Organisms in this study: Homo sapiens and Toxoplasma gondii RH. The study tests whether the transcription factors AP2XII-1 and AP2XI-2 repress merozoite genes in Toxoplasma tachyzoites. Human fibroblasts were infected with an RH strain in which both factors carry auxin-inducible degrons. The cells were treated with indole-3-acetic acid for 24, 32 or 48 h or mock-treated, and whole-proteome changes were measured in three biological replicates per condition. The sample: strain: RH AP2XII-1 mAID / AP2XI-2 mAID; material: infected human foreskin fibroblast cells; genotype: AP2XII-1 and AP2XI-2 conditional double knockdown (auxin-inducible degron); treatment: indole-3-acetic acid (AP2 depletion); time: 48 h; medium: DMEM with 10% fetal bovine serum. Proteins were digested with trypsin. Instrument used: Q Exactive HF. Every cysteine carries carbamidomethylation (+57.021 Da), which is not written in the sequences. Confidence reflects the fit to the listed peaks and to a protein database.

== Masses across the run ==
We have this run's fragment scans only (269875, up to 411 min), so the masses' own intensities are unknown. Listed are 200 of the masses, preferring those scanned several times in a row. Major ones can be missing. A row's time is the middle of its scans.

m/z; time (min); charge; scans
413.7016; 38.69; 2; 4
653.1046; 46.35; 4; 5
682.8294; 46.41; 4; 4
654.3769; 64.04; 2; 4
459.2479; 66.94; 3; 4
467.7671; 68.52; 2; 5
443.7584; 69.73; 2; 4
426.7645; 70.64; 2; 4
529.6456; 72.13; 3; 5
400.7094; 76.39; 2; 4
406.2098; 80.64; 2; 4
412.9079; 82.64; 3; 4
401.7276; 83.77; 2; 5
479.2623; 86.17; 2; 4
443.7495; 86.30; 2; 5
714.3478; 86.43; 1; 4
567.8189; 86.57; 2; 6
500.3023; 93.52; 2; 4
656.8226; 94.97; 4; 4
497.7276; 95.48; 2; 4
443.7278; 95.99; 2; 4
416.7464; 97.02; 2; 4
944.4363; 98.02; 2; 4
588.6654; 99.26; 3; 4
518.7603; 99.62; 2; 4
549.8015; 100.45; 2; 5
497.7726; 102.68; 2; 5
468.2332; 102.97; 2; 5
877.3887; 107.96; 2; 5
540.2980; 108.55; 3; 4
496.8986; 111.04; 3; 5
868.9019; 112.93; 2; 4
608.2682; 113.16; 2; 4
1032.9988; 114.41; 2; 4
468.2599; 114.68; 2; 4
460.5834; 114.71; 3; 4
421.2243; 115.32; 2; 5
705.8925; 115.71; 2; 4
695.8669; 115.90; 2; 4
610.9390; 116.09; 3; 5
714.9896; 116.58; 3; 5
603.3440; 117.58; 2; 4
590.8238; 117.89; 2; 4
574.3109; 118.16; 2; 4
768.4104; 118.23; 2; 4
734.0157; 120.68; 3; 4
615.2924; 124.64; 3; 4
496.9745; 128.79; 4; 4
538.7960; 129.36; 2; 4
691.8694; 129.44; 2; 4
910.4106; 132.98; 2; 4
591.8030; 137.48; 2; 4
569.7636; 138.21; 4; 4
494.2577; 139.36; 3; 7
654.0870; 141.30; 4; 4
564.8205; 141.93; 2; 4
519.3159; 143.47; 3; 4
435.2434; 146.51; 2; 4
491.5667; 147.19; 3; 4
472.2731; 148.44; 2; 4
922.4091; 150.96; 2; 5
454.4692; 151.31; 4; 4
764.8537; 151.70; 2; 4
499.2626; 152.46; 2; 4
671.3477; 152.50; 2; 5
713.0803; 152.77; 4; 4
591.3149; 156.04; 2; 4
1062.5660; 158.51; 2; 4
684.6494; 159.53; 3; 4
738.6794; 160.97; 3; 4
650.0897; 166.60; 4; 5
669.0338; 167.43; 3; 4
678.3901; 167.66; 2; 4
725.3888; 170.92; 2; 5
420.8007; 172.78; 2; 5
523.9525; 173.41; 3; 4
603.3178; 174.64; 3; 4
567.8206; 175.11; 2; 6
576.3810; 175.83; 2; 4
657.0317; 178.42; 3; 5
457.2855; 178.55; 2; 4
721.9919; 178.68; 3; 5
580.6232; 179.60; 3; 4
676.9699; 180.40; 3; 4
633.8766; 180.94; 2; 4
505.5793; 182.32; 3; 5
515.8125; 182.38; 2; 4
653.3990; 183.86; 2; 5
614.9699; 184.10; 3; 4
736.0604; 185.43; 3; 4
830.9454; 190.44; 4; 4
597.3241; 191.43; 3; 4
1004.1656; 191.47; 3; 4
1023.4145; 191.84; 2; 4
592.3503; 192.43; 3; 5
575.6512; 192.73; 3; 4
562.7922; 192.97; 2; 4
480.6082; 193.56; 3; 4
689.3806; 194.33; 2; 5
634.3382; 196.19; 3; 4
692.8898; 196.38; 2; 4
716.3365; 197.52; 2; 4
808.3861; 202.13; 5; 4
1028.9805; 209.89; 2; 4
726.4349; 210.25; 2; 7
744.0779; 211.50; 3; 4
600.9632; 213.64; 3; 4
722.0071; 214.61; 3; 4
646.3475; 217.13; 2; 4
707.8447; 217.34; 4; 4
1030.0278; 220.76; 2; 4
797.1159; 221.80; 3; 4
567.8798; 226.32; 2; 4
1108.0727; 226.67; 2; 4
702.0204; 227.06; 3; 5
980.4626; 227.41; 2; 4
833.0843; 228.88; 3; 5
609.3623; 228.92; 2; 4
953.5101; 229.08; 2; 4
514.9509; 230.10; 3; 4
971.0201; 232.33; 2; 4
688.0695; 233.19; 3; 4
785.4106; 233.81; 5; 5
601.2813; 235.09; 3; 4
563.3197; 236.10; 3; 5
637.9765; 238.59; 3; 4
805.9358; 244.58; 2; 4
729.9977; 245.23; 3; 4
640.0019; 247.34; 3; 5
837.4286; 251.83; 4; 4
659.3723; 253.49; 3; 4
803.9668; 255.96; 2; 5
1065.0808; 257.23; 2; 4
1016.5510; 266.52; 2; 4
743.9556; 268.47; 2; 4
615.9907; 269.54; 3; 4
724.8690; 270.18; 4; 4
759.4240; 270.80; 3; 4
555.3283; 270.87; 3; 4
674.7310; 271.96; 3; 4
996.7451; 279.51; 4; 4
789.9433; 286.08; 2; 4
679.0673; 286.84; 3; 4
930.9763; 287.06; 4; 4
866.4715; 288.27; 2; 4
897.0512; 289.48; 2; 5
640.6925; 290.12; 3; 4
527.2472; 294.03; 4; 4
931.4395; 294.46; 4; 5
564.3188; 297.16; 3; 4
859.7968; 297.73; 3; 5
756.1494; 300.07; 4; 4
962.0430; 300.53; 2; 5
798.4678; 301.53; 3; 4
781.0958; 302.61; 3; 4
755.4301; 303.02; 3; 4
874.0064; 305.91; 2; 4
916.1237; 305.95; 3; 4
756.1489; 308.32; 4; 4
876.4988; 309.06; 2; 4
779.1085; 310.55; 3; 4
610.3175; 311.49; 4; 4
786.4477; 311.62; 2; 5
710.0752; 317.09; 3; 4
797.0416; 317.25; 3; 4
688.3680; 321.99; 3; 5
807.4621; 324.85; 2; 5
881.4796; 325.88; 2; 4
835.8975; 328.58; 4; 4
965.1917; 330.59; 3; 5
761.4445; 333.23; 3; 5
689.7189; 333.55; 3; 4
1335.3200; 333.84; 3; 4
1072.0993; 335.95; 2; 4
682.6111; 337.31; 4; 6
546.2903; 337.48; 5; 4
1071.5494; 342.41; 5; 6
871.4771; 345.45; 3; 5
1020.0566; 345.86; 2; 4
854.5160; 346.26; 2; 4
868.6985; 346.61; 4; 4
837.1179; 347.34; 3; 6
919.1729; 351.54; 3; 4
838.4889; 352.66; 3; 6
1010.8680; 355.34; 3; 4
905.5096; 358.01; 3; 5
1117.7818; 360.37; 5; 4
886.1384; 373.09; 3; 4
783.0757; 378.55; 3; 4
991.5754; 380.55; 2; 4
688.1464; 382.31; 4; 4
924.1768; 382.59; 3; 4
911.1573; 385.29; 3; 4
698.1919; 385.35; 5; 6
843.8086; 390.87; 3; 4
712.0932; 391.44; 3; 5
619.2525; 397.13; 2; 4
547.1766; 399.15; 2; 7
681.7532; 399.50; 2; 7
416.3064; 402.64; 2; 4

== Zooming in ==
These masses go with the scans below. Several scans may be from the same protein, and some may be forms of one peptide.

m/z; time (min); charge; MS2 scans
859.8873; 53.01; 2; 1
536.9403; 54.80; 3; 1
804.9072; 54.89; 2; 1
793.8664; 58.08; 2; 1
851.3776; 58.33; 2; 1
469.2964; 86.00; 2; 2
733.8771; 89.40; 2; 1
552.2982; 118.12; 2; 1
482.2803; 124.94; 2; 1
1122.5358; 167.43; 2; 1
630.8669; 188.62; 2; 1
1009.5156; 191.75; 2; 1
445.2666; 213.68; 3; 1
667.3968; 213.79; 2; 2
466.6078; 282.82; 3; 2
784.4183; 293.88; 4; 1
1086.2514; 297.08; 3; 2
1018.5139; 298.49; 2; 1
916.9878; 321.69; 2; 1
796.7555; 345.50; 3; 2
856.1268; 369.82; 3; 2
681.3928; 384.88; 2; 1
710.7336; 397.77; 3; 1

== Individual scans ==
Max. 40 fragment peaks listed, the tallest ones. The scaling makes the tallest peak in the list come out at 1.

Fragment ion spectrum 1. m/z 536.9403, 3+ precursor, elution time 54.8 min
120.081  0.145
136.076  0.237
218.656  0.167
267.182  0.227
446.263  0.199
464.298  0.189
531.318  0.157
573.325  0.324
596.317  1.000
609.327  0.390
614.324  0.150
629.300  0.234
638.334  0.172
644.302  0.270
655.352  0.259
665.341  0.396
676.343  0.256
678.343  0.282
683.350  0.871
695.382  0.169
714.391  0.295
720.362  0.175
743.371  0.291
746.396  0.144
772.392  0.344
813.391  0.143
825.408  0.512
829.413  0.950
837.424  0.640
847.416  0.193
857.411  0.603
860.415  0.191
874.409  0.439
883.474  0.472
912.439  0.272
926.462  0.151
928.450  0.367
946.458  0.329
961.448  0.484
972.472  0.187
Fragment matches: 446.263: y4; 609.327: y5 +Y; 772.392: y6 +Y; 829.413: y7 +G; 926.462: y8 +P; 596.317: b6; 683.350: b7 +S; 837.424: b9 +PG; 665.341: b7-H2O; 655.352: a7; 136.076: Y immonium
Interpretation: LGRPGDSPGYYVEAK
Match probability: 0.90
Competing matches: -
Protein: Transmembrane protein (BN1205_058510, B9Q3N8, Toxoplasma gondii)

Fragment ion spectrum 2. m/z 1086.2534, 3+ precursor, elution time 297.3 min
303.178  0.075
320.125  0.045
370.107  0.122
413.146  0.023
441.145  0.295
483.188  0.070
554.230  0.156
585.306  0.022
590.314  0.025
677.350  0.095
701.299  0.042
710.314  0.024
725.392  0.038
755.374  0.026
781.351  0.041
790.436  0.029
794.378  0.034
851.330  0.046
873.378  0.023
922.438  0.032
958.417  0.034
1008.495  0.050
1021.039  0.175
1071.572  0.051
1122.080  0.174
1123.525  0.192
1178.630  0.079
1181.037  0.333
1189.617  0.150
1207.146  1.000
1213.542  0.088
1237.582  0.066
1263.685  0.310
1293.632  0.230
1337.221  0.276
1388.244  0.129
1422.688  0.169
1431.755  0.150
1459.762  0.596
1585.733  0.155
Fragment matches: 303.178: y2 +QR; 794.378: y7; 922.438: y8 +Q; 1021.039: y19^2+; 1071.572: y20^2+ +T; 1122.080: y21^2+ +T; 1178.630: y22^2+ +L; 1207.146: y23^2+ +G; 1263.685: y24^2+ +I; 1337.221: y25^2+ +F; 1459.762: y28^2+ +GST
Interpretation: GAPLGSTFIGLTTPRPPLSSLSALQTFGADQR
Match probability: 0.90
Competing matches: -
Protein: Transmembrane protein (BN1205_058510, B9Q3N8, Toxoplasma gondii)

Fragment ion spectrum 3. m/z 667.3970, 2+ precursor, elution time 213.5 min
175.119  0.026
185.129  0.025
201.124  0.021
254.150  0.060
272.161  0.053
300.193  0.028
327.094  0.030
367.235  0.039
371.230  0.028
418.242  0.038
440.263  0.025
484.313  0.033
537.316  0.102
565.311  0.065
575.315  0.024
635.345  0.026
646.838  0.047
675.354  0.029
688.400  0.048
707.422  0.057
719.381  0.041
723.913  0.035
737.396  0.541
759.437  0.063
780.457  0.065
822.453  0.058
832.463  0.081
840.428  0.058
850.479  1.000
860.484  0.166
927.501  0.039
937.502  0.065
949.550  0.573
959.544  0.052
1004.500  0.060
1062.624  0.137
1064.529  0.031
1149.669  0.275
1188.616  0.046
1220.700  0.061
Fragment matches: 175.119: y1 +R; 418.242: y4 +GSV; 565.311: y5 +F; 737.396: y7 +AT; 850.479: y8 +L; 949.550: y9 +V; 1062.624: y10 +L; 1149.669: y11 +S; 1220.700: y12 +A; 185.129: b2 +LA; 272.161: b3 +S; 484.313: b5 +LV; 719.381: y7-H2O; 832.463: y8-H2O; 254.150: b3-H2O; 367.235: b4-H2O; 201.124: SL internal; 300.193: SLV internal; 371.230: ASLV internal
Interpretation: LASLVLATFGSVR
Match probability: 0.99
Competing matches: -
Protein: Transmembrane protein (BN1205_058510, B9Q3N8, Toxoplasma gondii)

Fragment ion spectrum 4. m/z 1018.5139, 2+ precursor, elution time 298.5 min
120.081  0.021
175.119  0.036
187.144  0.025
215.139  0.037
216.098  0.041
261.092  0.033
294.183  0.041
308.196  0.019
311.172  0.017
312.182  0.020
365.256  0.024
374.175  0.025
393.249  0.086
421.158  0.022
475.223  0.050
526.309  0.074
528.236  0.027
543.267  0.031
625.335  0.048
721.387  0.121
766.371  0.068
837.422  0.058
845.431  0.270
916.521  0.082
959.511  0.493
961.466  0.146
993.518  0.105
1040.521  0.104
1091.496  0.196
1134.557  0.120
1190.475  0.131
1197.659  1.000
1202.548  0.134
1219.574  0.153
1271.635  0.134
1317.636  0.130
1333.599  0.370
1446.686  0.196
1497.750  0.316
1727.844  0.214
Fragment matches: none made
Interpretation: unassigned

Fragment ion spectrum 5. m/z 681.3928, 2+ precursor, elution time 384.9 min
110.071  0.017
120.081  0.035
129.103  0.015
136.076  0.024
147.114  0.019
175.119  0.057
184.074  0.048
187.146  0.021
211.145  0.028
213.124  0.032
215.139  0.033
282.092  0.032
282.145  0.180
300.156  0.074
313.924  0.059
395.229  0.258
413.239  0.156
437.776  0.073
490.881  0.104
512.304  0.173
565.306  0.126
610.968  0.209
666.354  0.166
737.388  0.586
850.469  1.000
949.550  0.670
Compared with scan 3, this peptide measures about 27.99 Da heavier. Shared peaks include that scan's y1, y5, y7, y8 and y9. Shifted by that mass: scan 3's b2 to 213.124, b3 to 300.156, b5 to 512.304.
Fragment matches: 175.119: y1 +R; 565.306: y5; 666.354: y6 +T; 737.388: y7 +A; 850.469: y8 +L; 949.550: y9 +V; 213.124: b2 +(fo)-LA; 300.156: b3 +S; 413.239: b4 +L; 512.304: b5 +V; 282.145: b3-H2O; 395.229: b4-H2O; 120.081: F immonium
Interpretation: (fo)-LASLVLATFGSVR
Match probability: 0.90
Competing matches: -
Protein: Transmembrane protein (BN1205_058510, B9Q3N8, Toxoplasma gondii)

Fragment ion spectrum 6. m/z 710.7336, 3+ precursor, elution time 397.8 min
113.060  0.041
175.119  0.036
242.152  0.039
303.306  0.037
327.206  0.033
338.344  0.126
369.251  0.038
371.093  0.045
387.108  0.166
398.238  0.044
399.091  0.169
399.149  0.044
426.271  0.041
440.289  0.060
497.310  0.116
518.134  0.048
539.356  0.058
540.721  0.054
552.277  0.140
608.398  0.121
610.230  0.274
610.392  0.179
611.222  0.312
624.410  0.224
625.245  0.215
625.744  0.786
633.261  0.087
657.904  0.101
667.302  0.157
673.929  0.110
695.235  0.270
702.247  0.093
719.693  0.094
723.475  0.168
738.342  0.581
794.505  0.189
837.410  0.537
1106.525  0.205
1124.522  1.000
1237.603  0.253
Fragment matches: 175.119: y1 +R; 552.277: y4 +YVD; 667.302: y5 +D; 738.342: y6 +A; 837.410: y7 +V; 1124.522: y10 +GTE; 1237.603: y11 +L; 242.152: b3 +VAA; 426.271: b5 +AL; 497.310: b6 +A; 610.392: b7 +L; 723.475: b8 +L; 794.505: b9 +A; 1106.525: y10-H2O; 369.251: ALAL internal
Interpretation: VAAALALLAVLGTEVADYVDR
Match probability: 0.99
Competing matches: -
Protein: Transmembrane protein (BN1205_058510, B9Q3N8, Toxoplasma gondii)

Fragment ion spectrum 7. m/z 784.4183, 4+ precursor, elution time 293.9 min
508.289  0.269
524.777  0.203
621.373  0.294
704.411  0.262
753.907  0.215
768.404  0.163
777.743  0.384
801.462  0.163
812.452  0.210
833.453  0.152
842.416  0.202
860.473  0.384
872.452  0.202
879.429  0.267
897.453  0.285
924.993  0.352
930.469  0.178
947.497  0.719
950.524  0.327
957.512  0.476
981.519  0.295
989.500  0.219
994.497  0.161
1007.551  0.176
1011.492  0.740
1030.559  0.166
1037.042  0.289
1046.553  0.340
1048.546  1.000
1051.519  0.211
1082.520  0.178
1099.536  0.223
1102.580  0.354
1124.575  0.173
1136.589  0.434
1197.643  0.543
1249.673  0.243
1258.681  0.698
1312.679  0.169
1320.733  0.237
Fragment matches: 508.289: y4; 621.373: y5 +L; 768.404: y6 +M(ox); 897.453: y7 +E; 1011.492: y8 +N; 1124.575: y9 +I; 989.500: b8; 1102.580: b9 +I; 872.452: b15^2+; 957.512: b17^2+ +LG; 704.411: y6-CH4SO; 833.453: y7-CH4SO; 879.429: y7-H2O; 947.497: y8-CH4SO
Interpretation: VFLENKEEIGKVDEILGPINEM(ox)LFSVR
Match probability: 0.90
Competing matches: -
Protein: H/ACA ribonucleoprotein complex subunit (BN1205_019480, B9PIA9, Toxoplasma gondii)

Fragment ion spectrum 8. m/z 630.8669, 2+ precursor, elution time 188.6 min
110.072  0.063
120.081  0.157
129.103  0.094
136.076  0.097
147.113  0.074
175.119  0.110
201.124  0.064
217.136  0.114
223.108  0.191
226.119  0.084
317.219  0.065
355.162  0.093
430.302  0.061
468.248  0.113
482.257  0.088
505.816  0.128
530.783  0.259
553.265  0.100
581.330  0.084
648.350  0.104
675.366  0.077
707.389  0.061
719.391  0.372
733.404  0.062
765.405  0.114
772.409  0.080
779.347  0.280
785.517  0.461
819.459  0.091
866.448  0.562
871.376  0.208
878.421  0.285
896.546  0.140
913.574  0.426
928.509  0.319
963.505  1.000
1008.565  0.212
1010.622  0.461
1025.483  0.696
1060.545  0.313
Fragment matches: 147.113: y1 +K; 317.219: y3 +GL; 430.302: y4 +L; 785.517: y7 +ELL; 913.574: y8 +Q; 1010.622: y9 +P; 505.816: y9^2+; 129.103: y1-H2O; 896.546: y8-NH3; 223.108: a2; 355.162: PQE internal; 468.248: PQEL internal; 581.330: PQELL internal; 136.076: Y immonium
Interpretation: SYPQELLLGLK
Match probability: 0.99
Competing matches: -
Protein: Tyrosine kinase-like (TKL) protein (TGRH88_009730, A0A7J6KFG8, Toxoplasma gondii)

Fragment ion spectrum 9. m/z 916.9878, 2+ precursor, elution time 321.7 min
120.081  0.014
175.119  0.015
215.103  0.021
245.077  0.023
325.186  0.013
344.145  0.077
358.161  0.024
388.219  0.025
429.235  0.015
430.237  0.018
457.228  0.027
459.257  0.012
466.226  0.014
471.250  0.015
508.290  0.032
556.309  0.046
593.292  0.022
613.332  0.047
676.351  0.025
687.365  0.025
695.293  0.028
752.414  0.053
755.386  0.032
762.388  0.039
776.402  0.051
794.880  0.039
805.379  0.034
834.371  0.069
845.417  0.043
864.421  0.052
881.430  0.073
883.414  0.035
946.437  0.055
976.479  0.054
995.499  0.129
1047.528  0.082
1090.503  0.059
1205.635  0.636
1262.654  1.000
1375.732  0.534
Fragment matches: 175.119: y1 +R; 508.290: y4 +FSV; 752.414: y6 +ML; 995.499: y8 +NE; 1205.635: y10 +PI; 1262.654: y11 +G; 1375.732: y12 +L; 215.103: b2 +VD; 344.145: b3 +E; 457.228: b4 +I; 864.421: y7-NH3; 429.235: a4; 245.077: DE internal; 325.186: PIN internal; 358.161: DEI internal; 120.081: F immonium
Interpretation: VDEILGPINEMLFSVR as its M+1 isotope
Match probability: 0.99
Competing matches: -
Protein: H/ACA ribonucleoprotein complex subunit (BN1205_019480, B9PIA9, Toxoplasma gondii)

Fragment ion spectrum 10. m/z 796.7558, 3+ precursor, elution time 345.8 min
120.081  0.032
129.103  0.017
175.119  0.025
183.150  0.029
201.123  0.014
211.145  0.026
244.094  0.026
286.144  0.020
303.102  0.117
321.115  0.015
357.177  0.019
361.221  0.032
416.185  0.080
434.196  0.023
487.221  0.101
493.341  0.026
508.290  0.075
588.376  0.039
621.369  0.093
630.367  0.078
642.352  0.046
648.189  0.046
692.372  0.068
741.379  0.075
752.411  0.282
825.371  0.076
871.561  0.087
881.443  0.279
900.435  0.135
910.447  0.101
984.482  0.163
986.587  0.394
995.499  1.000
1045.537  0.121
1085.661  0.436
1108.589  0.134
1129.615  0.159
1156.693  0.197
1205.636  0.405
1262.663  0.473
Fragment matches: 175.119: y1 +R; 361.221: y3 +SV; 508.290: y4 +F; 621.369: y5 +L; 752.411: y6 +M; 881.443: y7 +E; 995.499: y8 +N; 1108.589: y9 +I; 1205.636: y10 +P; 1262.663: y11 +G; 900.435: b8; 183.150: PI-CO internal; 211.145: PI internal; 244.094: NE internal; 357.177: INE internal; 120.081: F immonium
Interpretation: EEIGKVDEILGPINEMLFSVR
Match probability: 0.99
Competing matches: -
Protein: H/ACA ribonucleoprotein complex subunit (BN1205_019480, B9PIA9, Toxoplasma gondii)

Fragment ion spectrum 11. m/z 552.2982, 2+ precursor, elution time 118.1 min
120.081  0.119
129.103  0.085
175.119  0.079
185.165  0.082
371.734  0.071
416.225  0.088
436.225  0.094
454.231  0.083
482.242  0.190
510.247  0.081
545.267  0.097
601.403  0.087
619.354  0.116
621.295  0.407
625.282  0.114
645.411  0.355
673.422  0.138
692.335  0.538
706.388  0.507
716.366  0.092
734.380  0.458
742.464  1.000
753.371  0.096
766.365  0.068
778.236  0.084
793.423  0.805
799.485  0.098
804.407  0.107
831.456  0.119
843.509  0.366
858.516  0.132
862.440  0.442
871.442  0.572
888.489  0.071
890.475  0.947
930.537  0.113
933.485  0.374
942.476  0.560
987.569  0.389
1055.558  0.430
Fragment matches: 175.119: y1 +R; 416.225: y4 +GSP; 545.267: y5 +E; 692.335: y6 +F; 862.440: y8 +GL; 933.485: y9 +A; 120.081: F immonium
Interpretation: GLAGLFEGSPR
Match probability: 0.99
Competing matches: -
Protein: Tyrosine kinase-like (TKL) protein (TGRH88_009730, A0A7J6KFG8, Toxoplasma gondii)
Apparently also in the isolation window: VTAEVVLAHLGGGSTSR, charge 3, m/z 551.97; its peaks: 621.295: y7; 734.380: y8; 871.442: y9; 942.476: y10; 1055.558: y11

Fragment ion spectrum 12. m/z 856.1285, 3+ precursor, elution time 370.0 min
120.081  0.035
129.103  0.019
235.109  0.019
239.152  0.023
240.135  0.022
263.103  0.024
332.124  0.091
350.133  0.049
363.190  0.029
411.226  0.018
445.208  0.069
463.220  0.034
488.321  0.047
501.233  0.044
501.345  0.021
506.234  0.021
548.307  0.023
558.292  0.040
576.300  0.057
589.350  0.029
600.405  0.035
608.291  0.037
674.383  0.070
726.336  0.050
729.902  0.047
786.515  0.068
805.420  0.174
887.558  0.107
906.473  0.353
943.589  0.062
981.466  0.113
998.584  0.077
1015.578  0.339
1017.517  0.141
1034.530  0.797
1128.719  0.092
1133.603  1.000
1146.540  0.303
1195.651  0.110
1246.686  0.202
Fragment matches: 501.345: y4; 600.405: y5 +V; 786.515: y7 +SV; 887.558: y8 +T; 1128.719: y10 +LQ; 1246.686: y23^2+; 501.233: b5; 1146.540: b11; 129.103: y1-H2O; 998.584: y9-NH3; 981.466: b10-H2O; 120.081: F immonium
Interpretation: ATAQEKPDASFFAALQTSVVQLLK as its M+3 isotope
Match probability: 0.75
Competing matches: ATAQEKPDASFFAALQ(deam)TSVVQLLK as its M+2 isotope (0.10)
Protein: Tyrosine kinase-like (TKL) protein (TGRH88_009730, A0A7J6KFG8, Toxoplasma gondii)

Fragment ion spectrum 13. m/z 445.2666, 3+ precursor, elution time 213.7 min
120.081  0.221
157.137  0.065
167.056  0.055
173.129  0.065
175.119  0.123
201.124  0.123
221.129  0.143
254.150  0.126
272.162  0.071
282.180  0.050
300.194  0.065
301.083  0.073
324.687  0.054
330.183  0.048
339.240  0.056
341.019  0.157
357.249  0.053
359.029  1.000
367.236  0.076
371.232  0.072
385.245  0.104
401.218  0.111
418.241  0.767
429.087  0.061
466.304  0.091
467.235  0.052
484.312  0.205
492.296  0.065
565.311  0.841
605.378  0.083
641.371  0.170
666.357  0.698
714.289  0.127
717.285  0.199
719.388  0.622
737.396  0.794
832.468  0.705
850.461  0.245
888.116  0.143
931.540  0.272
The same neutral mass as scan 3, at another charge and at about the same time. Shared peaks include that scan's b3, b5, y1, y4, y5 and y7.
Fragment matches: 175.119: y1 +R; 418.241: y4 +GSV; 565.311: y5 +F; 666.357: y6 +T; 737.396: y7 +A; 272.162: b3 +LAS; 385.245: b4 +L; 484.312: b5 +V; 401.218: y4-NH3; 719.388: y7-H2O; 832.468: y8-H2O; 931.540: y9-H2O; 254.150: b3-H2O; 367.236: b4-H2O; 466.304: b5-H2O; 357.249: a4; 173.129: SL-CO internal; 201.124: SL internal; 282.180: SLV-H2O internal; 300.194: SLV internal; 371.232: ASLV internal; 120.081: F immonium
Interpretation: LASLVLATFGSVR
Match probability: 0.99
Competing matches: -
Protein: Transmembrane protein (BN1205_058510, B9Q3N8, Toxoplasma gondii)

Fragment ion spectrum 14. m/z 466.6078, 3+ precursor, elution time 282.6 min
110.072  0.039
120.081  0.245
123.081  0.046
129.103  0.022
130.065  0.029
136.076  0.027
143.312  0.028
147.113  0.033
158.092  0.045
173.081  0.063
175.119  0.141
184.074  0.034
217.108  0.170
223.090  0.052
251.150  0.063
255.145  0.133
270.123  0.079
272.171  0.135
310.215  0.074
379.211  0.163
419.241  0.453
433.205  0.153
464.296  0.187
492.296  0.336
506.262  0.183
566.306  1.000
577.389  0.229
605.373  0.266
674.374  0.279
Fragment matches: 175.119: y1 +R; 272.171: y2 +P; 419.241: y3 +F; 566.306: y4 +F; 379.211: b4; 492.296: b5 +L; 605.373: b6 +L; 158.092: y1-NH3; 255.145: y2-NH3; 464.296: a5; 251.150: IH internal; 110.072: H immonium; 120.081: F immonium
Interpretation: AGIHLLNLFFPR
Match probability: 0.99
Competing matches: -
Protein: Tyrosine kinase-like (TKL) protein (TGRH88_009730, A0A7J6KFG8, Toxoplasma gondii)

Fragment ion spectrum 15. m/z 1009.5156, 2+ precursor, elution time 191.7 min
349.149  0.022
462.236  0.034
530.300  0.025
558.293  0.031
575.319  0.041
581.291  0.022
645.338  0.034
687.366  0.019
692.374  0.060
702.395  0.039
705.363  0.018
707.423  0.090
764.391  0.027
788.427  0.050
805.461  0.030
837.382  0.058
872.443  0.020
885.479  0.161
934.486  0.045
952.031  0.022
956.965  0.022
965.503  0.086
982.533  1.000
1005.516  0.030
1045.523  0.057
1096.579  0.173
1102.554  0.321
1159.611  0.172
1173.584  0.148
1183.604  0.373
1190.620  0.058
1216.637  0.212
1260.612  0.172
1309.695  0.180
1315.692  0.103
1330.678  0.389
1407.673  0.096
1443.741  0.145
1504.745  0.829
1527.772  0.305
Fragment matches: 1045.523: y10; 1102.554: y11 +G; 1173.584: y12 +A; 1260.612: y13 +S; 1407.673: y14 +F; 1504.745: y15 +P
Interpretation: SLLEAPFSAGGENVEALASR
Match probability: 0.90
Competing matches: -
Protein: Tyrosine kinase-like (TKL) protein (TGRH88_009730, A0A7J6KFG8, Toxoplasma gondii)

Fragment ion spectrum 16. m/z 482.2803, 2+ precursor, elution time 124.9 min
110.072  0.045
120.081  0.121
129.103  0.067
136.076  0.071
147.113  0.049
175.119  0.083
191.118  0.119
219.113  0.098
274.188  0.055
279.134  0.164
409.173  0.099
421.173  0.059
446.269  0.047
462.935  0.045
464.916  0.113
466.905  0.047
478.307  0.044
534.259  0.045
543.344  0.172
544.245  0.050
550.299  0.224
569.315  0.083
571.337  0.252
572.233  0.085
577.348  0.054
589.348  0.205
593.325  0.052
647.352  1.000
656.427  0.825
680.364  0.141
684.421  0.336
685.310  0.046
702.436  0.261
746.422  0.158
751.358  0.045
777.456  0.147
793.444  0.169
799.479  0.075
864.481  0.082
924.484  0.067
Fragment matches: 147.113: y1 +K; 478.307: y4 +FAL; 593.325: y5 +D; 680.364: y6 +S; 793.444: y7 +L; 864.481: y8 +A; 129.103: y1-H2O; 120.081: F immonium
Interpretation: VALSDFALK
Match probability: 0.90
Competing matches: -
Protein: Tyrosine kinase-like (TKL) protein (TGRH88_009730, A0A7J6KFG8, Toxoplasma gondii)

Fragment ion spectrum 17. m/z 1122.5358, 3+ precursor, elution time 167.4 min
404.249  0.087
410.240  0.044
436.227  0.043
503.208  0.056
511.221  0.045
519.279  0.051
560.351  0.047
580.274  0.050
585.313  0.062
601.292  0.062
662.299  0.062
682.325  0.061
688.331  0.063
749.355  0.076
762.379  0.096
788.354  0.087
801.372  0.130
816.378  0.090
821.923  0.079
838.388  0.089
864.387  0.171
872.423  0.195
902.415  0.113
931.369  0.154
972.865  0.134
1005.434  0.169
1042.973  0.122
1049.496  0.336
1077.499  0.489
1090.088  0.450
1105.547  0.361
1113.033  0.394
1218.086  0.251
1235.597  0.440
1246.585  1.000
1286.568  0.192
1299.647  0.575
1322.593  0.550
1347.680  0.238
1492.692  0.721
Fragment matches: 404.249: y4; 519.279: y5 +D; 749.355: y7 +ET; 864.387: y8 +D; 1049.496: y10 +GK; 1235.597: y12 +DA; 1322.593: y13 +S; 1492.692: y15 +GL; 1077.499: y21^2+; 1113.033: y22^2+ +A; 1218.086: y24^2+ +PL; 1246.585: y25^2+ +G; 503.208: b6; 801.372: b9 +LNA; 872.423: b10 +A; 410.240: PLAAG internal
Interpretation: AESTGGLNAAGPLAAGEEFQGLSDAGKDETDVASK as its M+2 isotope
Match probability: 0.90
Competing matches: -
Protein: Tyrosine kinase-like (TKL) protein (TGRH88_009730, A0A7J6KFG8, Toxoplasma gondii)

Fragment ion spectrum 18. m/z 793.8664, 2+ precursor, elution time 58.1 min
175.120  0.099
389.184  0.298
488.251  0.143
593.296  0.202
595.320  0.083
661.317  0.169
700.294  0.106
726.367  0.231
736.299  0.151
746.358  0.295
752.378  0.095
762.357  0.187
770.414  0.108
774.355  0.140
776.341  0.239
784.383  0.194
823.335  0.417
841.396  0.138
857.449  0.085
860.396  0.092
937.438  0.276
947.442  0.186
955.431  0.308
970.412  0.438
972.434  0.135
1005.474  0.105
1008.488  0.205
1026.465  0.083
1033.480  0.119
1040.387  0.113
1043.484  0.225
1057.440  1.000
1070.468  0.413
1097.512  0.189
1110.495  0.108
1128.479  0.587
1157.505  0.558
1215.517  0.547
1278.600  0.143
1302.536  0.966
Fragment matches: 175.120: y1 +R; 736.299: y6; 823.335: y7 +S; 970.412: y8 +F; 1057.440: y9 +S; 1128.479: y10 +A; 1215.517: y11 +S; 1302.536: y12 +S; 1097.512: b11
Interpretation: LAVSSASFSSCGQER as its M+1 isotope
Match probability: 0.99
Competing matches: -
Protein: Tyrosine kinase-like (TKL) protein (TGRH88_009730, A0A7J6KFG8, Toxoplasma gondii)

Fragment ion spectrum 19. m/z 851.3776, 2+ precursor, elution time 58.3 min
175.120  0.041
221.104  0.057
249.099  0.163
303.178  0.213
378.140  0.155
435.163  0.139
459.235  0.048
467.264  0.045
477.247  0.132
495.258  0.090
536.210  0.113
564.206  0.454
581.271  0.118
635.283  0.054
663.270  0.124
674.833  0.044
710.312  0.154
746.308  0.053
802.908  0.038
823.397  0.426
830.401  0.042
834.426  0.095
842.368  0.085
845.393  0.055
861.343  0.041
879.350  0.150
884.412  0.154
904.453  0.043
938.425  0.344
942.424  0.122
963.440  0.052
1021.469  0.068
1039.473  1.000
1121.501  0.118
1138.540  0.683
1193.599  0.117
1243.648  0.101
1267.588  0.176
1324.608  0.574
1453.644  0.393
Fragment matches: 175.120: y1 +R; 303.178: y2 +Q; 581.271: y4 +YD; 710.312: y5 +E; 823.397: y6 +L; 938.425: y7 +D; 1039.473: y8 +T; 1138.540: y9 +V; 1267.588: y10 +E; 1324.608: y11 +G; 1453.644: y12 +E; 249.099: b2 +(pyro)-QH; 378.140: b3 +E; 435.163: b4 +G; 564.206: b5 +E; 663.270: b6 +V; 879.350: b8 +TD; 1021.469: y8-H2O; 746.308: b7-H2O; 861.343: b8-H2O; 221.104: a2; 536.210: a5; 635.283: a6; 842.368: precursor-H2O^2+
Interpretation: (pyro)-QHEGEVTDLEYDQR
Match probability: 0.99
Competing matches: -
Protein: Transmembrane protein (BN1205_058510, B9Q3N8, Toxoplasma gondii)

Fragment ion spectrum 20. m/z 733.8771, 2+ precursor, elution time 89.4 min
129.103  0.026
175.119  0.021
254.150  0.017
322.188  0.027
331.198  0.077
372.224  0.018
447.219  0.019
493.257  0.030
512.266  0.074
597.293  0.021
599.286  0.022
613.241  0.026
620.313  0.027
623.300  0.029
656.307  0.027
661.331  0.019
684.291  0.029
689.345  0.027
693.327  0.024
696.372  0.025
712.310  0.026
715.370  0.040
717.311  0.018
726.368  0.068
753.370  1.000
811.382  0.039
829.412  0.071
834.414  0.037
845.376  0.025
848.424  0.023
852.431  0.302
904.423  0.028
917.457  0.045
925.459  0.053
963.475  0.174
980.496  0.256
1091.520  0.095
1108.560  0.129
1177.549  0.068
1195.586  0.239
Fragment matches: 175.119: y1 +R; 493.257: y4 +FNG; 656.307: y5 +Y; 753.370: y6 +P; 852.431: y7 +V; 980.496: y8 +Q; 1108.560: y9 +Q; 1195.586: y10 +S; 963.475: y8-NH3; 1091.520: y9-NH3; 254.150: b3-H2O; 597.293: b6-H2O; 696.372: b7-H2O
Interpretation: GTLSQQVPYFNGR
Match probability: 0.99
Competing matches: -
Protein: H/ACA ribonucleoprotein complex subunit (BN1205_019480, B9PIA9, Toxoplasma gondii)

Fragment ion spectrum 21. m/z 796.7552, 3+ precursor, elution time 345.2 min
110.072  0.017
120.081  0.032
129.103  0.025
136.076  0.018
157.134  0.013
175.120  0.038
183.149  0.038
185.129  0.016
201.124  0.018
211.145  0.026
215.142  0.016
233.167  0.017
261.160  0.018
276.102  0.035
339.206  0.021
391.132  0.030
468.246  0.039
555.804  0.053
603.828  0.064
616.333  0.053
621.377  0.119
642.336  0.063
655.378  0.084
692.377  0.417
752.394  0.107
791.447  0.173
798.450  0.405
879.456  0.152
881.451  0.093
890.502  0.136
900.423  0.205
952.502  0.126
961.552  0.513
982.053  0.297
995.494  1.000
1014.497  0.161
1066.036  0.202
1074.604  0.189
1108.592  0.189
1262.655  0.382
Same precursor as scan 10. Shared peaks include that scan's b8, y1, y5, y7, y8, y9 and y11.
Fragment matches: 175.120: y1 +R; 621.377: y5; 881.451: y7 +EM; 995.494: y8 +N; 1108.592: y9 +I; 1262.655: y11 +GP; 900.423: b8; 120.081: F immonium
Interpretation: EEIGKVDEILGPINEMLFSVR
Match probability: 0.90
Competing matches: -
Protein: H/ACA ribonucleoprotein complex subunit (BN1205_019480, B9PIA9, Toxoplasma gondii)

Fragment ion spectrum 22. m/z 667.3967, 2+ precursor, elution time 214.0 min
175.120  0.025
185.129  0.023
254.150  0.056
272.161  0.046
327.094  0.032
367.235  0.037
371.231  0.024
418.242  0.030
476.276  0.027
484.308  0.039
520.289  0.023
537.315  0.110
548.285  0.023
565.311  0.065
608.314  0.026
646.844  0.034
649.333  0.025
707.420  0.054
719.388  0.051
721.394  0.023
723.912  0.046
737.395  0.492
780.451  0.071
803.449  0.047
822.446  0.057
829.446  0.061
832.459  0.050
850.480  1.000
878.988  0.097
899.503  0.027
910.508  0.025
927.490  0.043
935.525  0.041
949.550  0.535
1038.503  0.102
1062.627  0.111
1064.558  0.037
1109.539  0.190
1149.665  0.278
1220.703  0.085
Same precursor as scan 3. Recurring here: that scan's y4, y5, y7, y8, y9, y10, y11 and y12.
Fragment matches: 175.120: y1 +R; 418.242: y4 +GSV; 565.311: y5 +F; 737.395: y7 +AT; 850.480: y8 +L; 949.550: y9 +V; 1062.627: y10 +L; 1149.665: y11 +S; 1220.703: y12 +A; 185.129: b2 +LA; 272.161: b3 +S; 548.285: y5-NH3; 649.333: y6-NH3; 719.388: y7-H2O; 254.150: b3-H2O; 367.235: b4-H2O; 371.231: ASLV internal
Interpretation: LASLVLATFGSVR
Match probability: 0.99
Competing matches: -
Protein: Transmembrane protein (BN1205_058510, B9Q3N8, Toxoplasma gondii)

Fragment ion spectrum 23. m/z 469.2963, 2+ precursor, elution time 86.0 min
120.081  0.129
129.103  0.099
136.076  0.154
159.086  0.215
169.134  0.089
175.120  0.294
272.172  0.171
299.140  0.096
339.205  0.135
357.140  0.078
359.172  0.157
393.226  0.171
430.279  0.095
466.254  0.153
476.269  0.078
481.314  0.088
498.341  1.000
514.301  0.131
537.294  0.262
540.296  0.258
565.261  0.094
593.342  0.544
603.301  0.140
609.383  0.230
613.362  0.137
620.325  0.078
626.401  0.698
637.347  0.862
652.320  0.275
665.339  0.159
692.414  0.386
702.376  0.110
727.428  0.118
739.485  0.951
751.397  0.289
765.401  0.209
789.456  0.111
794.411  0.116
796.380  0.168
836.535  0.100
Fragment matches: 175.120: y1 +R; 498.341: y4 +PLL; 626.401: y5 +Q; 739.485: y6 +L; 836.535: y7 +P; 481.314: y4-NH3; 339.205: PLQ internal
Interpretation: TPLQPLLR
Match probability: 0.99
Competing matches: -
Protein: Tyrosine kinase-like (TKL) protein (TGRH88_009730, A0A7J6KFG8, Toxoplasma gondii)
Apparently also in the isolation window: YYVTIIDAPGHR, charge 3, m/z 468.92; its peaks: 466.254: y4; 537.294: y5; 652.320: y6; 765.401: y7

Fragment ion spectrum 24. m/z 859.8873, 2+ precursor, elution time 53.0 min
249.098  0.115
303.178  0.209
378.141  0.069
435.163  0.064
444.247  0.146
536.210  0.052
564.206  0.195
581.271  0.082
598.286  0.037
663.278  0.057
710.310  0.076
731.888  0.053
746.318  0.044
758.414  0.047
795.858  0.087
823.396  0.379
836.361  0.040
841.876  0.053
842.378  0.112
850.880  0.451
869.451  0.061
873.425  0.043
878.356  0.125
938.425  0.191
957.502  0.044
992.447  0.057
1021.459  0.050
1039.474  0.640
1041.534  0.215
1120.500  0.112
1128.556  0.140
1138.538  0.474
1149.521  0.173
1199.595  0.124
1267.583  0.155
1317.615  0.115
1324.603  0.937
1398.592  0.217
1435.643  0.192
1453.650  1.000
Against scan 19, the neutral mass is about 17.02 Da heavier. The peaks in common include that scan's y5, y6, y7, y8, y9, y10, y11 and y12.
Fragment matches: 303.178: y2 +QR; 581.271: y4 +YD; 710.310: y5 +E; 823.396: y6 +L; 938.425: y7 +D; 1039.474: y8 +T; 1138.538: y9 +V; 1267.583: y10 +E; 1324.603: y11 +G; 1453.650: y12 +E; 795.858: y13^2+ +H; 1021.459: y8-H2O; 1435.643: y12-H2O; 249.098: b2-NH3; 378.141: b3-NH3; 435.163: b4-NH3; 564.206: b5-NH3; 663.278: b6-NH3; 1120.500: b10-H2O; 1398.592: b12-H2O; 850.880: precursor-H2O^2+
Interpretation: QHEGEVTDLEYDQR
Match probability: 0.99
Competing matches: -
Protein: Transmembrane protein (BN1205_058510, B9Q3N8, Toxoplasma gondii)

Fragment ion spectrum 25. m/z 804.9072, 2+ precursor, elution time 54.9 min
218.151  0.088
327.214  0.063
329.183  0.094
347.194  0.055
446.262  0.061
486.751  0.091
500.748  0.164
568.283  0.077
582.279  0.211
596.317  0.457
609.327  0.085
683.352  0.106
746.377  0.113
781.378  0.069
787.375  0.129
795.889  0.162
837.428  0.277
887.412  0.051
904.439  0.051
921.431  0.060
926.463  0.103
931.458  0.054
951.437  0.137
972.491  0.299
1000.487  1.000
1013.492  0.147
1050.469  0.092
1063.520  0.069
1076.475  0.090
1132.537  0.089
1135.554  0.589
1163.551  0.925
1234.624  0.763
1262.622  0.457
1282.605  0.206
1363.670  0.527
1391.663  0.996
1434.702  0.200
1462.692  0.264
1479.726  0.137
The same neutral mass as scan 1, at another charge and at about the same time. The peaks in common include scan 1's b6, b7, b9, y4, y5 and y8.
Fragment matches: 218.151: y2 +AK; 347.194: y3 +E; 446.262: y4 +V; 609.327: y5 +Y; 926.463: y8 +PGY; 1013.492: y9 +S; 1282.605: y12 +PGD; 327.214: b3 +LGR; 596.317: b6 +PGD; 683.352: b7 +S; 837.428: b9 +PG; 1000.487: b10 +Y; 500.748: b10^2+; 1163.551: b11 +Y; 582.279: b11^2+; 1262.622: b12 +V; 1391.663: b13 +E; 1462.692: b14 +A; 329.183: y3-H2O; 972.491: a10; 1135.554: a11; 1234.624: a12; 1363.670: a13; 1434.702: a14
Interpretation: LGRPGDSPGYYVEAK
Match probability: 0.99
Competing matches: -
Protein: Transmembrane protein (BN1205_058510, B9Q3N8, Toxoplasma gondii)

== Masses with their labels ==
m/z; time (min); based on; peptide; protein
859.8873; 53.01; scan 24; QHEGEVTDLEYDQR; Transmembrane protein (B9Q3N8)
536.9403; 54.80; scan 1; LGRPGDSPGYYVEAK; Transmembrane protein (B9Q3N8)
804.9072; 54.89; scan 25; LGRPGDSPGYYVEAK; Transmembrane protein (B9Q3N8)
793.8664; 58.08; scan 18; LAVSSASFSSCGQER as its M+1 isotope; Tyrosine kinase-like (TKL) protein (A0A7J6KFG8)
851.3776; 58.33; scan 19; (pyro)-QHEGEVTDLEYDQR; Transmembrane protein (B9Q3N8)
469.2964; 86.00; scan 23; TPLQPLLR; Tyrosine kinase-like (TKL) protein (A0A7J6KFG8)
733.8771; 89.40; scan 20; GTLSQQVPYFNGR; H/ACA ribonucleoprotein complex subunit (B9PIA9)
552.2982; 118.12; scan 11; GLAGLFEGSPR; Tyrosine kinase-like (TKL) protein (A0A7J6KFG8)
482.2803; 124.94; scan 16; VALSDFALK; Tyrosine kinase-like (TKL) protein (A0A7J6KFG8)
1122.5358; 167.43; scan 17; AESTGGLNAAGPLAAGEEFQGLSDAGKDETDVASK as its M+2 isotope; Tyrosine kinase-like (TKL) protein (A0A7J6KFG8)
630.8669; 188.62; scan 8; SYPQELLLGLK; Tyrosine kinase-like (TKL) protein (A0A7J6KFG8)
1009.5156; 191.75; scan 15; SLLEAPFSAGGENVEALASR; Tyrosine kinase-like (TKL) protein (A0A7J6KFG8)
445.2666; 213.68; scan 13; LASLVLATFGSVR; Transmembrane protein (B9Q3N8)
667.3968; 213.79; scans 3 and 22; LASLVLATFGSVR; Transmembrane protein (B9Q3N8)
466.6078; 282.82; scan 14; AGIHLLNLFFPR; Tyrosine kinase-like (TKL) protein (A0A7J6KFG8)
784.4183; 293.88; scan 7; VFLENKEEIGKVDEILGPINEM(ox)LFSVR; H/ACA ribonucleoprotein complex subunit (B9PIA9)
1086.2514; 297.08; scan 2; GAPLGSTFIGLTTPRPPLSSLSALQTFGADQR; Transmembrane protein (B9Q3N8)
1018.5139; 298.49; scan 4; unassigned; -
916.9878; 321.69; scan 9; VDEILGPINEMLFSVR as its M+1 isotope; H/ACA ribonucleoprotein complex subunit (B9PIA9)
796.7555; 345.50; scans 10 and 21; EEIGKVDEILGPINEMLFSVR; H/ACA ribonucleoprotein complex subunit (B9PIA9)
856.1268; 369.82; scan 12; ATAQEKPDASFFAALQTSVVQLLK as its M+3 isotope (uncertain); Tyrosine kinase-like (TKL) protein (A0A7J6KFG8)
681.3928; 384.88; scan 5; (fo)-LASLVLATFGSVR; Transmembrane protein (B9Q3N8)
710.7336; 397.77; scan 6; VAAALALLAVLGTEVADYVDR; Transmembrane protein (B9Q3N8)

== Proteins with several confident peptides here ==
- Scans 1, 2, 3, 5, 6, 13, 19, 22, 24 and 25: 5 peptides of Transmembrane protein (BN1205_058510, B9Q3N8, Toxoplasma gondii). These scans cover residues 34-80, 103-137 and 150-162 of its 186 residues.
- Scans 7, 9, 10, 20 and 21: 4 peptides of H/ACA ribonucleoprotein complex subunit (BN1205_019480, B9PIA9, Toxoplasma gondii). These scans cover residues 67-106 of its 210 residues.
- Scans 8, 11, 12, 14, 15, 16, 17, 18 and 23: 9 peptides of Tyrosine kinase-like (TKL) protein (TGRH88_009730, A0A7J6KFG8, Toxoplasma gondii). These scans cover residues 176-199, 1344-1355, 1364-1382, 1588-1598, 1803-1837, 2352-2366, 2845-2853 and 2974-2993 of its 3569 residues.